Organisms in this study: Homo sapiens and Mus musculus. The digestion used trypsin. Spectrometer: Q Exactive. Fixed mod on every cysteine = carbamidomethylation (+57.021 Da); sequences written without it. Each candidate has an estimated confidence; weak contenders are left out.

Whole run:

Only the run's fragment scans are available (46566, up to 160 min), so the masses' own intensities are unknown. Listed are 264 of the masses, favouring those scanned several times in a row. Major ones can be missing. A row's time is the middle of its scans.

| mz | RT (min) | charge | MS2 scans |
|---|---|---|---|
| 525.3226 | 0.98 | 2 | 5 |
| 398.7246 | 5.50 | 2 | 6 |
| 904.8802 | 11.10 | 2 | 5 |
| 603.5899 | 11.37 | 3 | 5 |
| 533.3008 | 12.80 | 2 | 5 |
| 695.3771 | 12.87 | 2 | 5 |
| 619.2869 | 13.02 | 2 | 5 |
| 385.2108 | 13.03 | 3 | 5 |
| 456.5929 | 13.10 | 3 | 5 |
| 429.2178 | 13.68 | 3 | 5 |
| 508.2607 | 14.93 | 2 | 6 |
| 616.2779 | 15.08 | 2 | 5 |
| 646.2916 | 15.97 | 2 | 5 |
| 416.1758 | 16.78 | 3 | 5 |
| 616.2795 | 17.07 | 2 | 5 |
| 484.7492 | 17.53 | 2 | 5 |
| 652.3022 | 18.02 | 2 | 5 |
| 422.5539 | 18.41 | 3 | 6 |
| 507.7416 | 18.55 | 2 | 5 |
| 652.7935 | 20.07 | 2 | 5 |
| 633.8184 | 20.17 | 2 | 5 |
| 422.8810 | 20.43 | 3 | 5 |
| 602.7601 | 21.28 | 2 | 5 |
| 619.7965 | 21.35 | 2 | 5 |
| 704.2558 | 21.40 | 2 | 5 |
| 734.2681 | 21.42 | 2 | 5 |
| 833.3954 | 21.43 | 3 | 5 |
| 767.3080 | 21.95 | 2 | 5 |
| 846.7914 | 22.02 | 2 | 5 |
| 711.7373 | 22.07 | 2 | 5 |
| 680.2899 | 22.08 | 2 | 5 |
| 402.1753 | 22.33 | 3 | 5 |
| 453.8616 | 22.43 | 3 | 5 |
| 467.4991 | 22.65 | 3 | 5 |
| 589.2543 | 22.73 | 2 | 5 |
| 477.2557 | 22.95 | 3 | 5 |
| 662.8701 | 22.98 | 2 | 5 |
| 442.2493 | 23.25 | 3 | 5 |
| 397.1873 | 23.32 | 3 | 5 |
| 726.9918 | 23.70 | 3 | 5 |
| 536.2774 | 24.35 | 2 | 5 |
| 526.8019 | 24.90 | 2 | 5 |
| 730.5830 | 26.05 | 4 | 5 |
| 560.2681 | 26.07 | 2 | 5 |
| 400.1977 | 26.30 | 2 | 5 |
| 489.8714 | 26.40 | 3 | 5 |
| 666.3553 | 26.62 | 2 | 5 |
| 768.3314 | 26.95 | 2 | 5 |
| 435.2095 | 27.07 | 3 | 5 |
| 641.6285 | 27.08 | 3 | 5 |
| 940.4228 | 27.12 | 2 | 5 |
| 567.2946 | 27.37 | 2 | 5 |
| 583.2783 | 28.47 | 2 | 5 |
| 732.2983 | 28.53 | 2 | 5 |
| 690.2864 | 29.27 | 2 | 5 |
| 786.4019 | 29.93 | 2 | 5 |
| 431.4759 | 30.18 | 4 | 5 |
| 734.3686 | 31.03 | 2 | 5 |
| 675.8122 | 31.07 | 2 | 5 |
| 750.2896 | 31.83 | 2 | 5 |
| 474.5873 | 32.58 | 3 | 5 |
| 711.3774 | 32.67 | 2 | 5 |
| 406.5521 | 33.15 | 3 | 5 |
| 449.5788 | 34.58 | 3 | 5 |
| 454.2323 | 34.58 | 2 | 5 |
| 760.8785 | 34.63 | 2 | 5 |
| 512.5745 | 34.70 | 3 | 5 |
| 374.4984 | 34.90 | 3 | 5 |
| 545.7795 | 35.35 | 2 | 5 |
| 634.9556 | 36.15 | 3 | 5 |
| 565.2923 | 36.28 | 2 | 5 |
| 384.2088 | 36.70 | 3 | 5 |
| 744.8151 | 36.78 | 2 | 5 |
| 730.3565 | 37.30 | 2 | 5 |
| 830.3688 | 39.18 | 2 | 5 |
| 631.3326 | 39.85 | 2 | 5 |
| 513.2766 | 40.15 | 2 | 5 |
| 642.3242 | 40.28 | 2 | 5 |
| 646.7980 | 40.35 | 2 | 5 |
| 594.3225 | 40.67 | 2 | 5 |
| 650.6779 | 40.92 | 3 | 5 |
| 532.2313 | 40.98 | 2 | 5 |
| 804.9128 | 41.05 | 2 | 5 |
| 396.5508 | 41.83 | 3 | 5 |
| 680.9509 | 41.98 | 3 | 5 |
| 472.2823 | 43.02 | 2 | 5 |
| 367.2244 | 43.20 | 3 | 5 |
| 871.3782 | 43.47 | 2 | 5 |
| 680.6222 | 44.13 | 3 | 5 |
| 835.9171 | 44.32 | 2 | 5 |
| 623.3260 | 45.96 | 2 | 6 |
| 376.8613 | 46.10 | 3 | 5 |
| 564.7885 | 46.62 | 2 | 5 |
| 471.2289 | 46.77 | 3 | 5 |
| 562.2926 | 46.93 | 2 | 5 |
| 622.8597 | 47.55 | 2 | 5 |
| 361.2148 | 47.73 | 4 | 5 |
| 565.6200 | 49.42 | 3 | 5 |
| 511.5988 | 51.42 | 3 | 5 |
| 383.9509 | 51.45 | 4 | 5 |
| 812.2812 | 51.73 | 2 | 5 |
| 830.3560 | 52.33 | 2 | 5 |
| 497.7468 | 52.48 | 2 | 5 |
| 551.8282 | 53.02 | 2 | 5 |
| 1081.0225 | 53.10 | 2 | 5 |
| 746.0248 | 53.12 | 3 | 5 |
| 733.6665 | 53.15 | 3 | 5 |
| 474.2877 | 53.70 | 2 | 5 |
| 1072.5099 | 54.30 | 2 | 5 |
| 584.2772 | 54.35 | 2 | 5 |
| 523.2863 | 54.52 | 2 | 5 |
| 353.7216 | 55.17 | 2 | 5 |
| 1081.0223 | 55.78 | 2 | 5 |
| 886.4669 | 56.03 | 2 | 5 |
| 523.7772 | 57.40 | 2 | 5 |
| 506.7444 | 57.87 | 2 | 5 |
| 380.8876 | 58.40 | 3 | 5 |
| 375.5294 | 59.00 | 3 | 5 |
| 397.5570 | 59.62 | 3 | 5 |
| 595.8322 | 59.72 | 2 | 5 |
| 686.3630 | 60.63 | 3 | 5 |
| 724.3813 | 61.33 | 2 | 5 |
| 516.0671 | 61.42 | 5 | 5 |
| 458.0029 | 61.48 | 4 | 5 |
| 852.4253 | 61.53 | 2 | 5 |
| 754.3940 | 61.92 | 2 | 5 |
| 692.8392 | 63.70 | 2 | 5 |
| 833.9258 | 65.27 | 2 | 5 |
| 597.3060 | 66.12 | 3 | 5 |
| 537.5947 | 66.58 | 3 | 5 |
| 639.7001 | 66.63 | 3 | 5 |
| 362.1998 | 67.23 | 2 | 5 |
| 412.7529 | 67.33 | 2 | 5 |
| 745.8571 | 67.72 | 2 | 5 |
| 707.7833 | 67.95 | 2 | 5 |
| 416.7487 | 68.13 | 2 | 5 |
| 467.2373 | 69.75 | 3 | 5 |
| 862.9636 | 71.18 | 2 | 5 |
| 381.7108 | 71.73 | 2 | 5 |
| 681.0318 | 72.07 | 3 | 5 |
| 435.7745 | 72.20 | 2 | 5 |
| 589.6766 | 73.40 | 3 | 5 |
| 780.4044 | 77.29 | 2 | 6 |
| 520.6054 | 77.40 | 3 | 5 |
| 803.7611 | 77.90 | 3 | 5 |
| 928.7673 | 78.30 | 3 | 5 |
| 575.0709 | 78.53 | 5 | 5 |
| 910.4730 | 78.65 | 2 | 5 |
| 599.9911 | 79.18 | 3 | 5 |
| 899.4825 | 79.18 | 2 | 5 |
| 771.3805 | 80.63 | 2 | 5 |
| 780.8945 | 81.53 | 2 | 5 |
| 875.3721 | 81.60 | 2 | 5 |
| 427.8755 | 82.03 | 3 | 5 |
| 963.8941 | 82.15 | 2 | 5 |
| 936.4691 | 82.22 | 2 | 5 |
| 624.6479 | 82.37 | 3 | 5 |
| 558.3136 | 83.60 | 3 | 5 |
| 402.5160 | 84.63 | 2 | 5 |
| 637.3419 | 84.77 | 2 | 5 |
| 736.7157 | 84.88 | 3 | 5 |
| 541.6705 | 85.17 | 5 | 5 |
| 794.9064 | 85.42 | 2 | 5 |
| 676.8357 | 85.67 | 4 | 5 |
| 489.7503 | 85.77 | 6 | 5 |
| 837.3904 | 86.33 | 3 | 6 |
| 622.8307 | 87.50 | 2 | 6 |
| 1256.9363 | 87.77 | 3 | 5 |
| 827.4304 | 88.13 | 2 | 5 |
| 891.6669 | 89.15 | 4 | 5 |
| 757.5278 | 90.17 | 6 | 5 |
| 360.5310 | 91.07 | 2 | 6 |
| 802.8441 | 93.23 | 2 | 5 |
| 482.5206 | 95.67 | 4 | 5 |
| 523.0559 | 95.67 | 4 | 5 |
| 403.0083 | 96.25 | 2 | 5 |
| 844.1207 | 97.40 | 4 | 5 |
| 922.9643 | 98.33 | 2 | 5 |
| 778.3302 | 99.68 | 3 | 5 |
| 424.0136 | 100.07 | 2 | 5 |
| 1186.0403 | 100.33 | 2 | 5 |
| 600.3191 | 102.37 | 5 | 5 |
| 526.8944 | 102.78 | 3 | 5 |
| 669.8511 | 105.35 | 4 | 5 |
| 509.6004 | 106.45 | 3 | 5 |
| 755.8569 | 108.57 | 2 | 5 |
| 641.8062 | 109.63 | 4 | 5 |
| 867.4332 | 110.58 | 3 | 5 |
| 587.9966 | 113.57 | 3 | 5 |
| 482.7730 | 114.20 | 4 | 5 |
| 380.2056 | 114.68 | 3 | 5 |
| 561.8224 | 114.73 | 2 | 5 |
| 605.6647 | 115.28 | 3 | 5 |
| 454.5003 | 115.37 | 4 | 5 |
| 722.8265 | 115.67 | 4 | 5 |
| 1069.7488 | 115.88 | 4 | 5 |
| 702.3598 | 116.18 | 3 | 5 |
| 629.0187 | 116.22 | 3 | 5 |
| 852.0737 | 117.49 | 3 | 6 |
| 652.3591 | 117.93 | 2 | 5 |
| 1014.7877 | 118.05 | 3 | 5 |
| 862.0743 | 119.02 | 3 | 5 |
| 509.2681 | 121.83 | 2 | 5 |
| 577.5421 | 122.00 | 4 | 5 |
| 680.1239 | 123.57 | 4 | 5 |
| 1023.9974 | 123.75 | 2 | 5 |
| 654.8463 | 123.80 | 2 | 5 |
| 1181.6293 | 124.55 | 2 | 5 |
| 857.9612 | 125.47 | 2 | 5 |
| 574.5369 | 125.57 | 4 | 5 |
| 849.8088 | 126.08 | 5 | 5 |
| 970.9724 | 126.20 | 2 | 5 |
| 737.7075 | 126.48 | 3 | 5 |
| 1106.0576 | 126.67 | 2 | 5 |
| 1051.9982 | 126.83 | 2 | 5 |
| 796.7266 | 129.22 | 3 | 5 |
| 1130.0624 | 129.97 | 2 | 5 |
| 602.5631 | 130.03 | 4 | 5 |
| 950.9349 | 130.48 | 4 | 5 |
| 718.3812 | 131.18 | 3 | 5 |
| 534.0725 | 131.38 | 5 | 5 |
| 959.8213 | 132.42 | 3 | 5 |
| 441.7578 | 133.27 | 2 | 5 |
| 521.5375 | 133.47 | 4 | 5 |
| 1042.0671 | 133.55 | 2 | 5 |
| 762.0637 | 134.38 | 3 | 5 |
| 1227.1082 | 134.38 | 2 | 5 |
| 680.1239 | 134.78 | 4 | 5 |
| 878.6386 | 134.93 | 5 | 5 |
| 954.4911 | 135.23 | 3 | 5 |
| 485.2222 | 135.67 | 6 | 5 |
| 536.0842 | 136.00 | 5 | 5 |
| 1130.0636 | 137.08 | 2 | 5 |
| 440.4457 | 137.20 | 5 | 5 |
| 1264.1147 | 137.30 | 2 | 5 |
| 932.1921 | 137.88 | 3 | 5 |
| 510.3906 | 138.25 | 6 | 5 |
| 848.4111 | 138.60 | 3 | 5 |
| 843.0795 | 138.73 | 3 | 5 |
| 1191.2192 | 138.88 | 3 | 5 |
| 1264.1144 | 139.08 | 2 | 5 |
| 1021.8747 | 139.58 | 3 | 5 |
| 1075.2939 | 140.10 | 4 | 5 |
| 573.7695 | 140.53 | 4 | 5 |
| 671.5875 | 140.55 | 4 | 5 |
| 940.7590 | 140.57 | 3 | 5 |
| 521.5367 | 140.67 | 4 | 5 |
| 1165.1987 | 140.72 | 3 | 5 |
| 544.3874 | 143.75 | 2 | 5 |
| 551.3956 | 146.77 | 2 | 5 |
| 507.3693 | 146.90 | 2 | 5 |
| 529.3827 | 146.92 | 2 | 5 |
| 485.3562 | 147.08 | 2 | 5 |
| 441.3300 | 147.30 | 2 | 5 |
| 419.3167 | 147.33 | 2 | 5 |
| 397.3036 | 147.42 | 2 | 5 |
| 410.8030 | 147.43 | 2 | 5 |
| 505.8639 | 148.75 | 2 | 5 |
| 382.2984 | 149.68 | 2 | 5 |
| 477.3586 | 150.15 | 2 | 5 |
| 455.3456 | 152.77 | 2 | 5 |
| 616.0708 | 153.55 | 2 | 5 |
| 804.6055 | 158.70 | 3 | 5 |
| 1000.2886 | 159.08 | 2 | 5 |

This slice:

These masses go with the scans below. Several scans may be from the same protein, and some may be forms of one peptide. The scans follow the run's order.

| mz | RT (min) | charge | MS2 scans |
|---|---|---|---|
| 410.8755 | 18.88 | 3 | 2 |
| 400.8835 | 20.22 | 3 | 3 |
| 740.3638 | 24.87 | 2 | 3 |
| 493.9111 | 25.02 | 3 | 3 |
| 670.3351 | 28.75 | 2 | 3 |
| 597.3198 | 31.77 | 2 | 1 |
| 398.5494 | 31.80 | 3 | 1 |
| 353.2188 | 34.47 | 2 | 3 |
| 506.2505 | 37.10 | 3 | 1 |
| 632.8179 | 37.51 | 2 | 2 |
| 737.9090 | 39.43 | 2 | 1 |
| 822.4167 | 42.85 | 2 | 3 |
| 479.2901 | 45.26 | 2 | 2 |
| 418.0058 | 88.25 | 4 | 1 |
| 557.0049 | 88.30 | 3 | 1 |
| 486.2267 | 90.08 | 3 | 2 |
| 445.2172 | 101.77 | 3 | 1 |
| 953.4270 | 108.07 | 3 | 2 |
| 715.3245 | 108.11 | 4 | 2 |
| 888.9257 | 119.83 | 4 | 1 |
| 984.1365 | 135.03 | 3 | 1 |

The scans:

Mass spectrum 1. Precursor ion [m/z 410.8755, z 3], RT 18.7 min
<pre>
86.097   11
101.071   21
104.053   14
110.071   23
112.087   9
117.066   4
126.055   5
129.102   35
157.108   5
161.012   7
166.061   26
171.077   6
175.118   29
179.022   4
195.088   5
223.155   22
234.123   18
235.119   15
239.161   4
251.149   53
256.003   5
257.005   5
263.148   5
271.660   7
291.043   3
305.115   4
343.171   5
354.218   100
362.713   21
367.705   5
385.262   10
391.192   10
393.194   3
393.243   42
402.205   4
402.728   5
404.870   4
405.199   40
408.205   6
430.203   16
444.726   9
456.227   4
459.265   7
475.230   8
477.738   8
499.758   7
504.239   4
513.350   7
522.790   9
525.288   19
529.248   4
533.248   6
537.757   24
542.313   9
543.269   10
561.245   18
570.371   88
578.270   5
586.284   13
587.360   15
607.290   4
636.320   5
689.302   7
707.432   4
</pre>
Assignments:
mz,ion
175.118,y1 +R
542.313,y4 +PNR
271.660,y4 2+
444.726,y7 2+ +SMQ
537.757,y9 2+ +GE
343.171,b3 +RGE
430.203,b4 +S
561.245,b5 +M
689.302,b6 +Q
157.108,y1-H2O
525.288,y4-NH3
263.148,y4-NH3 2+
529.248,y9-NH3 2+
402.205,a4
533.248,a5
404.870,p-H2O 3+
405.199,p-NH3 3+
101.071,imm. Q
104.053,imm. M
112.087,imm. R-NH3
Putative peptide: RGESMQPNRR
Confidence: almost certain, 99%

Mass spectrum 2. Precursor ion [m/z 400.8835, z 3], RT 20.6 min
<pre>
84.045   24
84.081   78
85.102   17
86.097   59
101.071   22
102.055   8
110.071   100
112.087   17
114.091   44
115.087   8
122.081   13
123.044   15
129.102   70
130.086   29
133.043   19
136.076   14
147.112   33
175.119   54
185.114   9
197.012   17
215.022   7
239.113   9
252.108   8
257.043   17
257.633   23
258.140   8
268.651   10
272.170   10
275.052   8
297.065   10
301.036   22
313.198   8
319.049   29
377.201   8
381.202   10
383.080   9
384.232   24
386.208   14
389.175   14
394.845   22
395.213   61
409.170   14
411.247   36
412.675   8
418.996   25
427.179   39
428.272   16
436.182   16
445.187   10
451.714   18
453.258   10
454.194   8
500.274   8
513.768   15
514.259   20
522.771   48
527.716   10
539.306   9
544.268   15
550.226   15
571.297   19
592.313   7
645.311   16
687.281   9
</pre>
Assignments:
mz,ion
175.119,y1 +R
428.272,y3 +PR
522.771,y9 2+
313.198,b3 +RGV
384.232,b4 +A
544.268,b5 +C
645.311,b6 +T
513.768,b9 2+ +QPR
411.247,y3-NH3
539.306,y4-NH3
514.259,y9-NH3 2+
395.213,p-NH3 3+
84.045,imm. Q-NH3
101.071,imm. Q
112.087,imm. R-NH3
133.043,imm. C(cam)
Putative peptide: RGVACTQPRR
Confidence: almost certain, 99%

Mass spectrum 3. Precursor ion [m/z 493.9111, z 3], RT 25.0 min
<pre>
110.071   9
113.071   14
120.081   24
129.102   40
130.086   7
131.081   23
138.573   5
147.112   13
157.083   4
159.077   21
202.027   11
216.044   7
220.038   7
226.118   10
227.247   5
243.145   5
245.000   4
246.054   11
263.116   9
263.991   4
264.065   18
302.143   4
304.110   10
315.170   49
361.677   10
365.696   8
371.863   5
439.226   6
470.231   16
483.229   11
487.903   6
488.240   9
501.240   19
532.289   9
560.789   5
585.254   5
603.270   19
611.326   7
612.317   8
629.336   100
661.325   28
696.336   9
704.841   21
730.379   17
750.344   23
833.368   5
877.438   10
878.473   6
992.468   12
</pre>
Assignments:
mz,ion
147.112,y1 +K
532.289,y4 +NRD
629.336,y5 +P
315.170,y5 2+
730.379,y6 +T
365.696,y6 2+
877.438,y7 +F
439.226,y7 2+
992.468,y8 +D
560.789,y9 2+ +K
661.325,y11 2+ +SN
704.841,y12 2+ +S
159.077,b2 +AS
488.240,b5 +SNK
603.270,b6 +D
302.143,b6 2+
750.344,b7 +F
129.102,y1-H2O
130.086,y1-NH3
611.326,y5-H2O
612.317,y5-NH3
696.336,y12-NH3 2+
470.231,b5-H2O
585.254,b6-H2O
833.368,b8-H2O
131.081,a2
487.903,p-H2O 3+
243.145,int NK
483.229,int PNRD
120.081,imm. F
Putative peptide: ASSNKDFTPNRDK
Confidence: almost certain, 99%

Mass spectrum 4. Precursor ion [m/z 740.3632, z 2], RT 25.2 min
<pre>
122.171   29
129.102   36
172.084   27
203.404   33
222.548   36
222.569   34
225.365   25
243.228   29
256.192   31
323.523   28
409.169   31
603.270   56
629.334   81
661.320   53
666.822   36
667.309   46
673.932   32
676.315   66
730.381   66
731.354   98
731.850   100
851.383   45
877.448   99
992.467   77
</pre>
Same neutral mass as scan 3, in a different charge state and at about the same time. Recurring here: scan 3's b6, y5, y6, y7, y8 and y11 2+.
Assignments:
mz,ion
629.334,y5
730.381,y6 +T
877.448,y7 +F
992.467,y8 +D
661.320,y11 2+ +SNK
603.270,b6
851.383,b8 +FT
667.309,b12 2+
129.102,y1-H2O
731.354,p-H2O 2+
731.850,p-NH3 2+
Putative peptide: ASSNKDFTPNRDK
Confidence: almost certain, 99%

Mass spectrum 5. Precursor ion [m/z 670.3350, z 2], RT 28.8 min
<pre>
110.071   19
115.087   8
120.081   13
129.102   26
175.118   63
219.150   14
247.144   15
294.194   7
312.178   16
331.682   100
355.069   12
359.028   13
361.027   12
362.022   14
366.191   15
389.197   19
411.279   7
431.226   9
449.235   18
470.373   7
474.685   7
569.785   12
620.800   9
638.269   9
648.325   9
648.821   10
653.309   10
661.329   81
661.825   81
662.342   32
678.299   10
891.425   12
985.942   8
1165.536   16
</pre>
Assignments:
mz,ion
175.118,y1 +R
312.178,y2 +H
331.682,y5 2+ +GRH
389.197,y6 2+ +N[+0.9840]
620.800,y10 2+
247.144,b2 +VF
449.235,b4 +TT
678.299,b6 +NN[+0.9840]
891.425,b8 +GR
1165.536,b10 +HH
431.226,b4-H2O
219.150,a2
661.329,p-H2O 2+
661.825,p-NH3 2+
110.071,imm. H
120.081,imm. F
Putative peptide: VFTTNN[+0.9840]GRHHR
Confidence: almost certain, 98%

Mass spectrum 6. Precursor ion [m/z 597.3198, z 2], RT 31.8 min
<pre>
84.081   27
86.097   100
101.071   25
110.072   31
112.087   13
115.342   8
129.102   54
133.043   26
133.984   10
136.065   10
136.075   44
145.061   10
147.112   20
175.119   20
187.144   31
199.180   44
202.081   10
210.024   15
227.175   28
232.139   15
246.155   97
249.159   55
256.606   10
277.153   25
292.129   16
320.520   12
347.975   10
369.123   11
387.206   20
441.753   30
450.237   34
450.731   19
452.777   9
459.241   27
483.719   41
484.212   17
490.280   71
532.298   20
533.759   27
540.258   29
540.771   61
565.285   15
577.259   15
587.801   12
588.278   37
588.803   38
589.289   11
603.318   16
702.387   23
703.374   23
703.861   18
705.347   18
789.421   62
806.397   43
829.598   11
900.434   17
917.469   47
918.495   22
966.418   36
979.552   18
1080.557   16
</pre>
Assignments:
mz,ion
175.119,y1 +R
232.139,y2 +G
603.318,y5 +KNE
702.387,y6 +V
789.421,y7 +S
917.469,y8 +Q
459.241,y8 2+
540.771,y9 2+ +Y
277.153,b2 +IY
450.237,y8-H2O 2+
450.731,y8-NH3 2+
387.206,b3-H2O
249.159,a2
588.803,p-NH3 2+
84.081,imm. K-NH3
86.097,imm. L/I
101.071,imm. Q
112.087,imm. R-NH3
136.075,imm. Y
Putative peptide: IYQSVKNEGR
Confidence: almost certain, 99%

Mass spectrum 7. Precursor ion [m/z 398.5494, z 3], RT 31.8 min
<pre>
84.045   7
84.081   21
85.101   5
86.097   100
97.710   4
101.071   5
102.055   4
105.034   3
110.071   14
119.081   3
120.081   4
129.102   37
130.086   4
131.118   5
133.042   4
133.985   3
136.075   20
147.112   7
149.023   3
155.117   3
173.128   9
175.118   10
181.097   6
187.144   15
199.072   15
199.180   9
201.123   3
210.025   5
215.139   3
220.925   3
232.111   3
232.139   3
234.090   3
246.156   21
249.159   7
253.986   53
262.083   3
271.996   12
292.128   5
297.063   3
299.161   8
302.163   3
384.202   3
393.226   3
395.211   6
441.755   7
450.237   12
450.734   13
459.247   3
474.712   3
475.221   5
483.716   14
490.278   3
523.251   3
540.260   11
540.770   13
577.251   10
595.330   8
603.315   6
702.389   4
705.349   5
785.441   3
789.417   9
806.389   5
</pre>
The same neutral mass as scan 6, in a different charge state and at about the same time. The peaks in common include that scan's y1, y2, y5, y6, y7, y8 2+ and y9 2+.
Assignments:
mz,ion
175.118,y1 +R
232.139,y2 +G
181.097,y3 2+ +E
475.221,y4 +N
603.315,y5 +K
302.163,y5 2+
702.389,y6 +V
789.417,y7 +S
395.211,y7 2+
459.247,y8 2+ +Q
540.770,y9 2+ +Y
450.237,y8-H2O 2+
450.734,y8-NH3 2+
249.159,a2
84.045,imm. E-H2O
84.081,imm. K-NH3
86.097,imm. L/I
101.071,imm. Q
102.055,imm. E
136.075,imm. Y
Putative peptide: IYQSVKNEGR
Confidence: almost certain, 99%

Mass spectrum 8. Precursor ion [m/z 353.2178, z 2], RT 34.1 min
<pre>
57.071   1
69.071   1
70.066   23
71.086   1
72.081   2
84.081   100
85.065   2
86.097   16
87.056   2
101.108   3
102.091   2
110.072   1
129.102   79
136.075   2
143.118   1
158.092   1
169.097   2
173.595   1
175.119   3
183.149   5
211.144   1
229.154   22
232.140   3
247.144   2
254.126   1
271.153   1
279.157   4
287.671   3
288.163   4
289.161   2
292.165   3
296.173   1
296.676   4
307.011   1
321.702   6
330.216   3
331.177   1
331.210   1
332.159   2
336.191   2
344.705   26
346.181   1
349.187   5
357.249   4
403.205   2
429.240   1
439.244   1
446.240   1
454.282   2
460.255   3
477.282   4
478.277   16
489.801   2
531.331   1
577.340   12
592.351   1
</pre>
Assignments:
mz,ion
577.340,y6
292.165,y3-H2O
349.187,y4-H2O
101.108,a1
344.705,p-NH3 2+
70.066,imm. P
84.081,imm. K-NH3
86.097,imm. L/I
Putative peptide: KPLGPPP
Confidence: less likely, 35%

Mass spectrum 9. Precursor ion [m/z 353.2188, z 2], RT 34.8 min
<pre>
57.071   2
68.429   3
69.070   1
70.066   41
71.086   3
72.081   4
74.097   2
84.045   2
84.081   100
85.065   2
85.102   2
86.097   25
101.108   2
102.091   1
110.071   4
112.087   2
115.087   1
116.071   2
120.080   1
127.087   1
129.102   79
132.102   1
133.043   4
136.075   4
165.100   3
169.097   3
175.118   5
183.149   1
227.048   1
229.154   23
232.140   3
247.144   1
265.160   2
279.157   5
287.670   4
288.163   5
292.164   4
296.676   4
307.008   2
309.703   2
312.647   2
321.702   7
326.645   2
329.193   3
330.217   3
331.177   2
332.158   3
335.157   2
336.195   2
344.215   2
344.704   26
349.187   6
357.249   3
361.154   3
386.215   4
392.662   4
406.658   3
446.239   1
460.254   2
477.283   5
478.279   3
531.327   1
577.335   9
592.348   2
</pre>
Assignments: none made
Putative peptide: no confident match

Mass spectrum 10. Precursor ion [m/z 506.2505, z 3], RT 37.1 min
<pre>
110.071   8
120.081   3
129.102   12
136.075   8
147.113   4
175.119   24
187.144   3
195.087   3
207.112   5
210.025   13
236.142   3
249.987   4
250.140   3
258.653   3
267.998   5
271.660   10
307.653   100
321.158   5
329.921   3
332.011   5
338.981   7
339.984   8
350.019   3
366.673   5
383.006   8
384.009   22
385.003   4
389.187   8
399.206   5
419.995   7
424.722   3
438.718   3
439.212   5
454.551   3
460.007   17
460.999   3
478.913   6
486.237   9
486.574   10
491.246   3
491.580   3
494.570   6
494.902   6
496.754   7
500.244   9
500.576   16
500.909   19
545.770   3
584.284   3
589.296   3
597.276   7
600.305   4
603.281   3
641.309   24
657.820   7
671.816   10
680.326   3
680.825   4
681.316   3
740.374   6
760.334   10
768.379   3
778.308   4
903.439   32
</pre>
Assignments:
mz,ion
175.119,y1 +R
399.206,y3 +SH
584.284,y5 +GQ
641.309,y6 +G
321.158,y6 2+
740.374,y7 +V
903.439,y8 +Y
250.140,b4 2+
307.653,b5 2+ +D
389.187,b6 2+ +Y
438.718,b7 2+ +V
603.281,b11 2+
671.816,b12 2+ +H
597.276,b5-NH3
760.334,b6-NH3
500.244,p-H2O 3+
500.576,p-NH3 3+
110.071,imm. H
136.075,imm. Y
500.909,p-NH3 3+ iso1
Putative peptide: GRREDYVGGQSHR
Confidence: almost certain, 99%

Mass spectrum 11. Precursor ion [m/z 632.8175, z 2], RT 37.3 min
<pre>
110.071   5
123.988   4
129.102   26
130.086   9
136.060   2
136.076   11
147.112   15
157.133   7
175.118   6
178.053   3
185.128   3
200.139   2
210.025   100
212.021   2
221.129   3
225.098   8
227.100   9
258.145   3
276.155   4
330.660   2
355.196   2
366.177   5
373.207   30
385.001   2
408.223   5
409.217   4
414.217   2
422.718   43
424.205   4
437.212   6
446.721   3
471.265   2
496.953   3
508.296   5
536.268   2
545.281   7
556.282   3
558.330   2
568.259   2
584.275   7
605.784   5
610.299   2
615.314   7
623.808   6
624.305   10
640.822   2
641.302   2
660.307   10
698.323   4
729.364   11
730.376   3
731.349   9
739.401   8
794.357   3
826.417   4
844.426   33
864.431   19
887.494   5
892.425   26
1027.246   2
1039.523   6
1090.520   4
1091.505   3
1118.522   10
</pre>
Assignments:
mz,ion
147.112,y1 +K
276.155,y2 +E
373.207,y3 +P
536.268,y4 +Y
794.357,y7 +GSN
471.265,b4
615.314,b6 +GS
729.364,b7 +N
892.425,b8 +Y
446.721,b8 2+
1118.522,b10 +PE
129.102,y1-H2O
130.086,y1-NH3
258.145,y2-H2O
355.196,y3-H2O
864.431,a8
1090.520,a10
623.808,p-H2O 2+
624.305,p-NH3 2+
136.076,imm. Y
Putative peptide: SRNIGSNYPEK
Confidence: almost certain, 99%

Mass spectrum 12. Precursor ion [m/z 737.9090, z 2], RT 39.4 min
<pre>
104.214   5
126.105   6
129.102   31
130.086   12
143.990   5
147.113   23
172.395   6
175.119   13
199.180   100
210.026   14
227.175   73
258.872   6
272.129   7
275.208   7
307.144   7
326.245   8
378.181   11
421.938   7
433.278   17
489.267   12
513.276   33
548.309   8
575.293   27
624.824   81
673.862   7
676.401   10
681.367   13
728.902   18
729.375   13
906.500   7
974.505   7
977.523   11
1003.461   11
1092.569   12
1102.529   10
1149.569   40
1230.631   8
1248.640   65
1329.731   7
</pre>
Assignments:
mz,ion
147.113,y1 +K
275.208,y2 +K
433.278,y4 +AS
548.309,y5 +D
676.401,y6 +K
906.500,y8 +TE
977.523,y9 +A
489.267,y9 2+
1092.569,y10 +D
1149.569,y11 +G
575.293,y11 2+
1248.640,y12 +V
624.824,y12 2+
681.367,y13 2+ +I
227.175,b2 +II
326.245,b3 +V
129.102,y1-H2O
130.086,y1-NH3
1230.631,y12-H2O
199.180,a2
728.902,p-H2O 2+
Putative peptide: IIVGDATEKDASKK
Confidence: almost certain, 99%

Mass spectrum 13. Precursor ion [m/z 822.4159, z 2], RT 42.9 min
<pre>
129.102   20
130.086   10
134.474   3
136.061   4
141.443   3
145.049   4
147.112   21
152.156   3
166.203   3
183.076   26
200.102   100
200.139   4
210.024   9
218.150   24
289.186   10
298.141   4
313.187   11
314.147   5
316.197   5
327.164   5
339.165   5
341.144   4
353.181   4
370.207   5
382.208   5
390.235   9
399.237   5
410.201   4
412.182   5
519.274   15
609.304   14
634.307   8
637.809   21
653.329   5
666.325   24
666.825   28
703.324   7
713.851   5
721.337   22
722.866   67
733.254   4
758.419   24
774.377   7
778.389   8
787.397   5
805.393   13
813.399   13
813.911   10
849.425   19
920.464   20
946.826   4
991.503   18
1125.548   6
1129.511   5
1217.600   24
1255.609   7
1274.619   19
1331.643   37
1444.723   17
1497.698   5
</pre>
Assignments:
mz,ion
147.112,y1 +K
218.150,y2 +A
289.186,y3 +A
390.235,y4 +T
519.274,y5 +E
634.307,y6 +D
721.337,y7 +S
849.425,y8 +K
920.464,y9 +A
991.503,y10 +A
1217.600,y12 +PE
609.304,y12 2+
1274.619,y13 +G
637.809,y13 2+
1331.643,y14 +G
666.325,y14 2+
1444.723,y15 +L
722.866,y15 2+
200.102,b2 +AQ
313.187,b3 +L
370.207,b4 +G
653.329,b7 +GPE
1125.548,b12
713.851,b15 2+ +ETA
1497.698,b16 +A
129.102,y1-H2O
130.086,y1-NH3
200.139,y2-H2O
703.324,y7-H2O
183.076,b2-NH3
353.181,b4-NH3
410.201,b5-NH3
813.399,p-H2O 2+
298.141,int PEA
341.144,int GGPE
666.825,y14 2+ iso1
Putative peptide: AQLGGPEAAKSDETAAK
Confidence: almost certain, 99%

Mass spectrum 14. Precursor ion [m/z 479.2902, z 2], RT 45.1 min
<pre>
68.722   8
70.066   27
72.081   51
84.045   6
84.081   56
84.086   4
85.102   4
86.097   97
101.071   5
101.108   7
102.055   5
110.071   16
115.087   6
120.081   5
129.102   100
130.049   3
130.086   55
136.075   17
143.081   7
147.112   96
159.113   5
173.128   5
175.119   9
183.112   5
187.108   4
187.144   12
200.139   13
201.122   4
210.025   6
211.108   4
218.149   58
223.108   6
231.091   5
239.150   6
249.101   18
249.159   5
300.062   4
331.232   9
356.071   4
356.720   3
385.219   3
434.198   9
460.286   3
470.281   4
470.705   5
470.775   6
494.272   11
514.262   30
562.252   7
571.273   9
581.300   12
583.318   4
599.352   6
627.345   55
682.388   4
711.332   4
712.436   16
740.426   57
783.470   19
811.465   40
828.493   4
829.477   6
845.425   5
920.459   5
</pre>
Assignments:
mz,ion
147.112,y1 +K
218.149,y2 +A
331.232,y3 +L
385.219,b3 +VRE
514.262,b4 +E
627.345,b5 +I
740.426,b6 +L
811.465,b7 +A
129.102,y1-H2O
130.086,y1-NH3
200.139,y2-H2O
201.122,y2-NH3
239.150,b2-NH3
599.352,a5
712.436,a6
783.470,a7
470.281,p-H2O 2+
470.775,p-NH3 2+
72.081,imm. V
84.045,imm. E-H2O
84.081,imm. K-NH3
86.097,imm. L/I
101.108,imm. K
102.055,imm. E
Putative peptide: VREEILAK
Confidence: more likely than not, 70%

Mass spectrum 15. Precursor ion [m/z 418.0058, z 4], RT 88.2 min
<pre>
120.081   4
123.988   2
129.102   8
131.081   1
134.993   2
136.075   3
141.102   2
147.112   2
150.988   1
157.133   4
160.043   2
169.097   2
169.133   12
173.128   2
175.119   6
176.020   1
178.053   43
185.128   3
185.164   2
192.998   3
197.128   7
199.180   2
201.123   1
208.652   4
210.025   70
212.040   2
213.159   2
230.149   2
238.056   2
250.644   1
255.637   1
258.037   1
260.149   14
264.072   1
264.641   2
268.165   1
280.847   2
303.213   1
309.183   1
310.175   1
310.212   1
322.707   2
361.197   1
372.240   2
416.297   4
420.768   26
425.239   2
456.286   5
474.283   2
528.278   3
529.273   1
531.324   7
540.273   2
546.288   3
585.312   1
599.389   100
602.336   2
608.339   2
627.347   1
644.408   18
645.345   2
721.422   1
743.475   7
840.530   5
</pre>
Assignments:
mz,ion
175.119,y1 +R
303.213,y2 +K
416.297,y3 +L
208.652,y3 2+
531.324,y4 +D
644.408,y5 +I
322.707,y5 2+
743.475,y6 +V
372.240,y6 2+
840.530,y7 +P
420.768,y7 2+
280.847,y7 3+
456.286,y8 2+ +A
230.149,b2 +TK
546.288,b5 +QST
528.278,b5-H2O
264.641,b5-H2O 2+
268.165,int APV
310.212,int PVI
425.239,int PVID
Putative peptide: TKQSTVLAPVIDLKR
Confidence: almost certain, 99%

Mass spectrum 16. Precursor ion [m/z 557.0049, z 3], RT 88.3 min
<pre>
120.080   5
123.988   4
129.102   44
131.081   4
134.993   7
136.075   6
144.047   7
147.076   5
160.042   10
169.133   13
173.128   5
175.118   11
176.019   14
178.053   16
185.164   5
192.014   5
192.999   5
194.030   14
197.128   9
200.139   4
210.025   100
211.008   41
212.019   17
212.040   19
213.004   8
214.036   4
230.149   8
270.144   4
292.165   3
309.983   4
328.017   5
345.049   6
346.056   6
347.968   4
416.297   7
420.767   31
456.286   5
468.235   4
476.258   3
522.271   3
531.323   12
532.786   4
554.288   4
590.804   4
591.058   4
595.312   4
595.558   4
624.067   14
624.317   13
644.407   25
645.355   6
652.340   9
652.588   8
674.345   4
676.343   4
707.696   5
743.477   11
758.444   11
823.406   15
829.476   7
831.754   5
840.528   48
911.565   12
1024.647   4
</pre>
The same neutral mass as scan 15, at another charge and at about the same time. Recurring here: that scan's y1, y3, y4, y5, y6, y7, y7 2+ and y8 2+.
Assignments:
mz,ion
175.118,y1 +R
416.297,y3 +LK
531.323,y4 +D
644.407,y5 +I
743.477,y6 +V
840.528,y7 +P
420.767,y7 2+
911.565,y8 +A
456.286,y8 2+
1024.647,y9 +L
230.149,b2 +TK
645.355,b6
758.444,b7 +L
829.476,b8 +A
200.139,y3-NH3 2+
Putative peptide: TKQSTVLAPVIDLKR
Confidence: almost certain, 99%

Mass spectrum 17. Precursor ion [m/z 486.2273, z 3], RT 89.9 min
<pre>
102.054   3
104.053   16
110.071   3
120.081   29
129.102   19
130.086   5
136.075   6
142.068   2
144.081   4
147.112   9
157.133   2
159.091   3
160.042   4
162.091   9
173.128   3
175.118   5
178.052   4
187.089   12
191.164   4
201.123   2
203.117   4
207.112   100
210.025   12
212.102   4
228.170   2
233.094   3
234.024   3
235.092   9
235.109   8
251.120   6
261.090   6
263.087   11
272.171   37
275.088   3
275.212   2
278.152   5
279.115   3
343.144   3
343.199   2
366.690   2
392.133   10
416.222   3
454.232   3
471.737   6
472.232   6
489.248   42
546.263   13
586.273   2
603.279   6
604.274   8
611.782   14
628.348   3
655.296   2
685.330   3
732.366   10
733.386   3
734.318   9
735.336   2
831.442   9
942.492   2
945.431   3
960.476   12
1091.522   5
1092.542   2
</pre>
Assignments:
mz,ion
147.112,y1 +K
278.152,y2 +M
489.248,y4 +PN
604.274,y5 +D
732.366,y6 +K
366.690,y6 2+
831.442,y7 +V
416.222,y7 2+
960.476,y8 +E
1091.522,y9 +M
546.263,y9 2+
611.782,y10 2+ +M
235.109,b2 +SF
129.102,y1-H2O
130.086,y1-NH3
586.273,y5-H2O
471.737,y8-H2O 2+
603.279,y10-NH3 2+
207.112,a2
212.102,int PN
228.170,int VK
233.094,int ME-CO
235.092,int MM-CO
251.120,int FM-CO
261.090,int ME
263.087,int MM
279.115,int FM
343.144,int PNM
343.199,int VKD
392.133,int MME
102.054,imm. E
104.053,imm. M
120.081,imm. F
Putative peptide: SFMMEVKDPNMK
Confidence: almost certain, 99%

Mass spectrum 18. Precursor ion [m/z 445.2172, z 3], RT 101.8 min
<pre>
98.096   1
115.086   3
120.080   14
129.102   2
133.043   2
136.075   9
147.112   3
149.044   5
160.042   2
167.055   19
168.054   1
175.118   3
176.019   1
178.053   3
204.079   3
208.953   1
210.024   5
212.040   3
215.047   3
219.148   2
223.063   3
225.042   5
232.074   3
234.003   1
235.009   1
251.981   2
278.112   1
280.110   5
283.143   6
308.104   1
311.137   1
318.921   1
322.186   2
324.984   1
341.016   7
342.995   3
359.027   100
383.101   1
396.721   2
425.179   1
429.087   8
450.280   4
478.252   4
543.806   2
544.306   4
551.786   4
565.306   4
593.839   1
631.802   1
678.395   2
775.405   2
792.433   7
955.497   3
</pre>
Assignments:
mz,ion
175.118,y1 +R
322.186,y2 +F
450.280,y3 +K
565.306,y4 +D
678.395,y5 +L
792.433,y6 +N
396.721,y6 2+
955.497,y7 +Y
478.252,y7 2+
551.786,y8 2+ +F
631.802,y9 2+ +C
232.074,b2 +AC
775.405,y6-NH3
204.079,a2
425.179,int FYN
120.080,imm. F
133.043,imm. C(cam)
136.075,imm. Y
Putative peptide: ACFYNLDKFR
Confidence: almost certain, 99%

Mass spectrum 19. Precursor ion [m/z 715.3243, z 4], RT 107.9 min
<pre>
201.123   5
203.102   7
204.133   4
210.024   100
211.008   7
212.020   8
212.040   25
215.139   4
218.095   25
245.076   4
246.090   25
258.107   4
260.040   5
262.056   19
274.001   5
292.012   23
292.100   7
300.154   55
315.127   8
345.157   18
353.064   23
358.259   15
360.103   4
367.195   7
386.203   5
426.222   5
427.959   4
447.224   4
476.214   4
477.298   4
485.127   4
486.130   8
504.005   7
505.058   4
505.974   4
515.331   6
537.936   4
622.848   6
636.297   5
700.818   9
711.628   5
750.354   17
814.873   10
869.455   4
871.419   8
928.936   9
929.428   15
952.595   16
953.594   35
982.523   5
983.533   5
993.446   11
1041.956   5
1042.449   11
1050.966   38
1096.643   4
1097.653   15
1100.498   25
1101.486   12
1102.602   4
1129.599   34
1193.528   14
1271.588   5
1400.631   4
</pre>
Assignments:
mz,ion
204.133,y2 +GK
367.195,y3 +Y
1042.449,y8
1271.588,y10 +TK
636.297,y10 2+
1400.631,y11 +E
700.818,y11 2+
750.354,y12 2+ +V
814.873,y13 2+ +E
871.419,y14 2+ +L
928.936,y15 2+ +D
993.446,y16 2+ +E
1050.966,y17 2+ +D
1100.498,y18 2+ +V
1193.528,y20 2+ +GE
246.090,b2 +NM
345.157,b3 +V
1041.956,y17-H2O 2+
218.095,a2
258.107,int AGE
315.127,int GAGE
360.103,int DED
Putative peptide: NMVGAGEVDEDLEVETKEECEKYGK
Confidence: almost certain, 99%

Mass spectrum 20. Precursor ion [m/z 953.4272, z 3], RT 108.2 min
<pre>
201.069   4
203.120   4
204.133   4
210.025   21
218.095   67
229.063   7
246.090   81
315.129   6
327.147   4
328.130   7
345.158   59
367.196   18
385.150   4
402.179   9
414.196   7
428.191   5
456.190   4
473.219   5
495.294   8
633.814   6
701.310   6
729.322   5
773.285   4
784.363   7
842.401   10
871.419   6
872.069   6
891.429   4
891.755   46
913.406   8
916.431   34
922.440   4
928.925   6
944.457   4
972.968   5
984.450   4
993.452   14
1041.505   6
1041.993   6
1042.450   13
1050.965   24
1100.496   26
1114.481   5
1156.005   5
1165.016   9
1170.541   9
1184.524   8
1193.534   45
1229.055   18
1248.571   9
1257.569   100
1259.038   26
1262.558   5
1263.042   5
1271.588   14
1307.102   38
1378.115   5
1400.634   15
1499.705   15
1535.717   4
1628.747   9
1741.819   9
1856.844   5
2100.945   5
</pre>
Same neutral mass as scan 19, in a different charge state and at about the same time. Recurring here: that scan's y10, y11, y14 2+, y15 2+, y16 2+, y17 2+, y18 2+ and y20 2+.
Assignments:
mz,ion
204.133,y2 +GK
367.196,y3 +Y
495.294,y4 +K
784.363,y6 +CE
913.406,y7 +E
1042.450,y8 +E
1170.541,y9 +K
1271.588,y10 +T
1400.634,y11 +E
1499.705,y12 +V
1628.747,y13 +E
1741.819,y14 +L
871.419,y14 2+
1856.844,y15 +D
928.925,y15 2+
993.452,y16 2+ +E
2100.945,y17 +D
1050.965,y17 2+
1100.496,y18 2+ +V
1165.016,y19 2+ +E
1193.534,y20 2+ +G
1229.055,y21 2+ +A
1257.569,y22 2+ +G
1307.102,y23 2+ +V
246.090,b2 +NM
345.158,b3 +V
402.179,b4 +G
473.219,b5 +A
984.450,y16-H2O 2+
1156.005,y19-H2O 2+
1184.524,y20-H2O 2+
1248.571,y22-H2O 2+
229.063,b2-NH3
327.147,b3-H2O
328.130,b3-NH3
385.150,b4-NH3
456.190,b5-NH3
218.095,a2
315.129,int GAGE
Putative peptide: NMVGAGEVDEDLEVETKEECEKYGK
Confidence: almost certain, 99%

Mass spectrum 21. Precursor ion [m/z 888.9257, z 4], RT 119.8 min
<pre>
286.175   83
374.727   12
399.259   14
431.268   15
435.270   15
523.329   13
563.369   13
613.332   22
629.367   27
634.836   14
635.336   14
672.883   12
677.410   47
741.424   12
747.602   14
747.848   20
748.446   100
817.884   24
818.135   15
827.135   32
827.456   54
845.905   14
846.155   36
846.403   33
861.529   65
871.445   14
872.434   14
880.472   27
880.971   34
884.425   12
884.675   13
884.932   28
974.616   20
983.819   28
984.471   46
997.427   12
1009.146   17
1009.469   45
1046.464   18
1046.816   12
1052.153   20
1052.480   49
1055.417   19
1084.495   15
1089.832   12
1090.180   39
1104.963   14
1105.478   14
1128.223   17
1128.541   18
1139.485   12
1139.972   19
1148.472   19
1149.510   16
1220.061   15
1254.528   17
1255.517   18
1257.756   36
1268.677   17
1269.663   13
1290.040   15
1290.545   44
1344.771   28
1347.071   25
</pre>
Assignments:
mz,ion
435.270,y3 +FLR
563.369,y4 +K
677.410,y5 +N
748.446,y6 +A
374.727,y6 2+
861.529,y7 +I
431.268,y7 2+
974.616,y8 +L
523.329,y9 2+ +A
629.367,y11 2+ +PD
1344.771,y12 +S
672.883,y12 2+
1009.146,y26 3+
1052.153,y27 3+ +E
1089.832,y28 3+ +L
845.905,y29 4+ +L
286.175,b3 +TAL
399.259,b4 +L
1055.417,b18 2+
1104.963,b19 2+ +V
1148.472,b20 2+ +S
1254.528,b22 2+ +PD
1290.040,b23 2+ +A
1220.061,y21-NH3 2+
1139.485,b20-H2O 2+
1139.972,b20-NH3 2+
884.425,p-H2O 4+
884.675,p-NH3 4+
846.155,y29 4+ iso1
846.403,y29 4+ iso2
884.932,p-NH3 4+ iso1
1052.480,y27 3+ iso1
1290.545,b23 2+ iso1
Putative peptide: TALLESDEHTCPTCHQNDVSPDALIANKFLR
Confidence: highly likely, 90%

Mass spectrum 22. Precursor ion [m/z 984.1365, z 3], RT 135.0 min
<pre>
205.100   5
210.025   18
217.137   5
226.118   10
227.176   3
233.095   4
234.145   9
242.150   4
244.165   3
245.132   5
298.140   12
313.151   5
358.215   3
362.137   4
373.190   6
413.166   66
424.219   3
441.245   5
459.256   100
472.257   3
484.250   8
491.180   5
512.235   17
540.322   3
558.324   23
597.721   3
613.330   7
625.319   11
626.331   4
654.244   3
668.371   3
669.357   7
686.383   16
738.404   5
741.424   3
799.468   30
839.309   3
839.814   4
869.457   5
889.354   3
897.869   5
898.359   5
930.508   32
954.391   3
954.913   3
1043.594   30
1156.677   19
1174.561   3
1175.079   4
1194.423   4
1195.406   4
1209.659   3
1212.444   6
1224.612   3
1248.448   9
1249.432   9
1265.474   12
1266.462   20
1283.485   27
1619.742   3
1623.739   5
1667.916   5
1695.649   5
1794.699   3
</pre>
Assignments:
mz,ion
234.145,y2 +SK
459.256,y4 +PQ
558.324,y5 +V
686.383,y6 +Q
799.468,y7 +I
930.508,y8 +M
1043.594,y9 +I
1156.677,y10 +I
1667.916,y15
233.095,b2 +TM
362.137,b3 +E
491.180,b4 +E
654.244,b5 +Y
1212.444,b10
1283.485,b11 +A
1695.649,b15
1794.699,b16 +V
441.245,y4-H2O
668.371,y6-H2O
669.357,y6-NH3
1265.474,b11-H2O
1266.462,b11-NH3
205.100,a2
217.137,int IM-CO
226.118,int PQ
227.176,int II
242.150,int IQ
245.132,int IM
298.140,int PAE
313.151,int PQS
358.215,int IIM
373.190,int MIQ
413.166,int PAED
472.257,int MIQV
512.235,int PAEDV
625.319,int PAEDVI
Putative peptide: TMEEYNNDNTAPAEDVIIMIQVPQSK
Confidence: almost certain, 99%

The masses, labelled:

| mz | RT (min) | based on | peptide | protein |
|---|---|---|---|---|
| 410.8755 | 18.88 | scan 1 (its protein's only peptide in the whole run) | RGESMQPNRR | EIF3G (rests on one peptide) |
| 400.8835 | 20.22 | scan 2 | RGVACTQPRR | DHX15 |
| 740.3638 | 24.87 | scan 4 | ASSNKDFTPNRDK | RBBP6 |
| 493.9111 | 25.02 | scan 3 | ASSNKDFTPNRDK | RBBP6 |
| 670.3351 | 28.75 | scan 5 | VFTTNN[+0.9840]GRHHR | SAP18 |
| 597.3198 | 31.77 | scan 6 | IYQSVKNEGR | HLTF |
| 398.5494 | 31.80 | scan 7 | IYQSVKNEGR | HLTF |
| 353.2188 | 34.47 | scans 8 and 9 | KPLGPPP (only a guess) | RBBP6, if the peptide is right |
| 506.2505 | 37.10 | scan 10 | GRREDYVGGQSHR | RBBP6 |
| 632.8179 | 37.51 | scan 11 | SRNIGSNYPEK | RBBP6 |
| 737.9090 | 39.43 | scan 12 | IIVGDATEKDASKK | RBM17 |
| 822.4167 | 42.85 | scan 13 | AQLGGPEAAKSDETAAK | HSPB1 |
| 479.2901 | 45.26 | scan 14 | VREEILAK (uncertain) | - |
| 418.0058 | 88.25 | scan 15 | TKQSTVLAPVIDLKR | RBM17 |
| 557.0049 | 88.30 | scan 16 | TKQSTVLAPVIDLKR | RBM17 |
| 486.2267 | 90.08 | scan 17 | SFMMEVKDPNMK | RBBP6 |
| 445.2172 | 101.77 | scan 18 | ACFYNLDKFR | RBM17 |
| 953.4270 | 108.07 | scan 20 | NMVGAGEVDEDLEVETKEECEKYGK | RBM17 |
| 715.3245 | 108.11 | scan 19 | NMVGAGEVDEDLEVETKEECEKYGK | RBM17 |
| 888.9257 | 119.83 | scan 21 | TALLESDEHTCPTCHQNDVSPDALIANKFLR | RBBP6 |
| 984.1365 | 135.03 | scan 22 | TMEEYNNDNTAPAEDVIIMIQVPQSK | RBBP6 |

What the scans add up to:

- Scans 3, 4, 10, 11, 17, 21 and 22: 6 peptides of E3 ubiquitin-protein ligase RBBP6 (RBBP6, Q7Z6E9, Homo sapiens). These scans cover residues 197-208, 286-316, 878-901, 1295-1320 and 1461-1473 of its 1792 residues. Scan 8 may belong here too.
- Scans 12, 15, 16, 18, 19 and 20: 4 peptides of Splicing factor 45 (RBM17, Q96I25, Homo sapiens). These scans cover residues 45-59, 277-290, 311-335 and 384-393 of its 401 residues.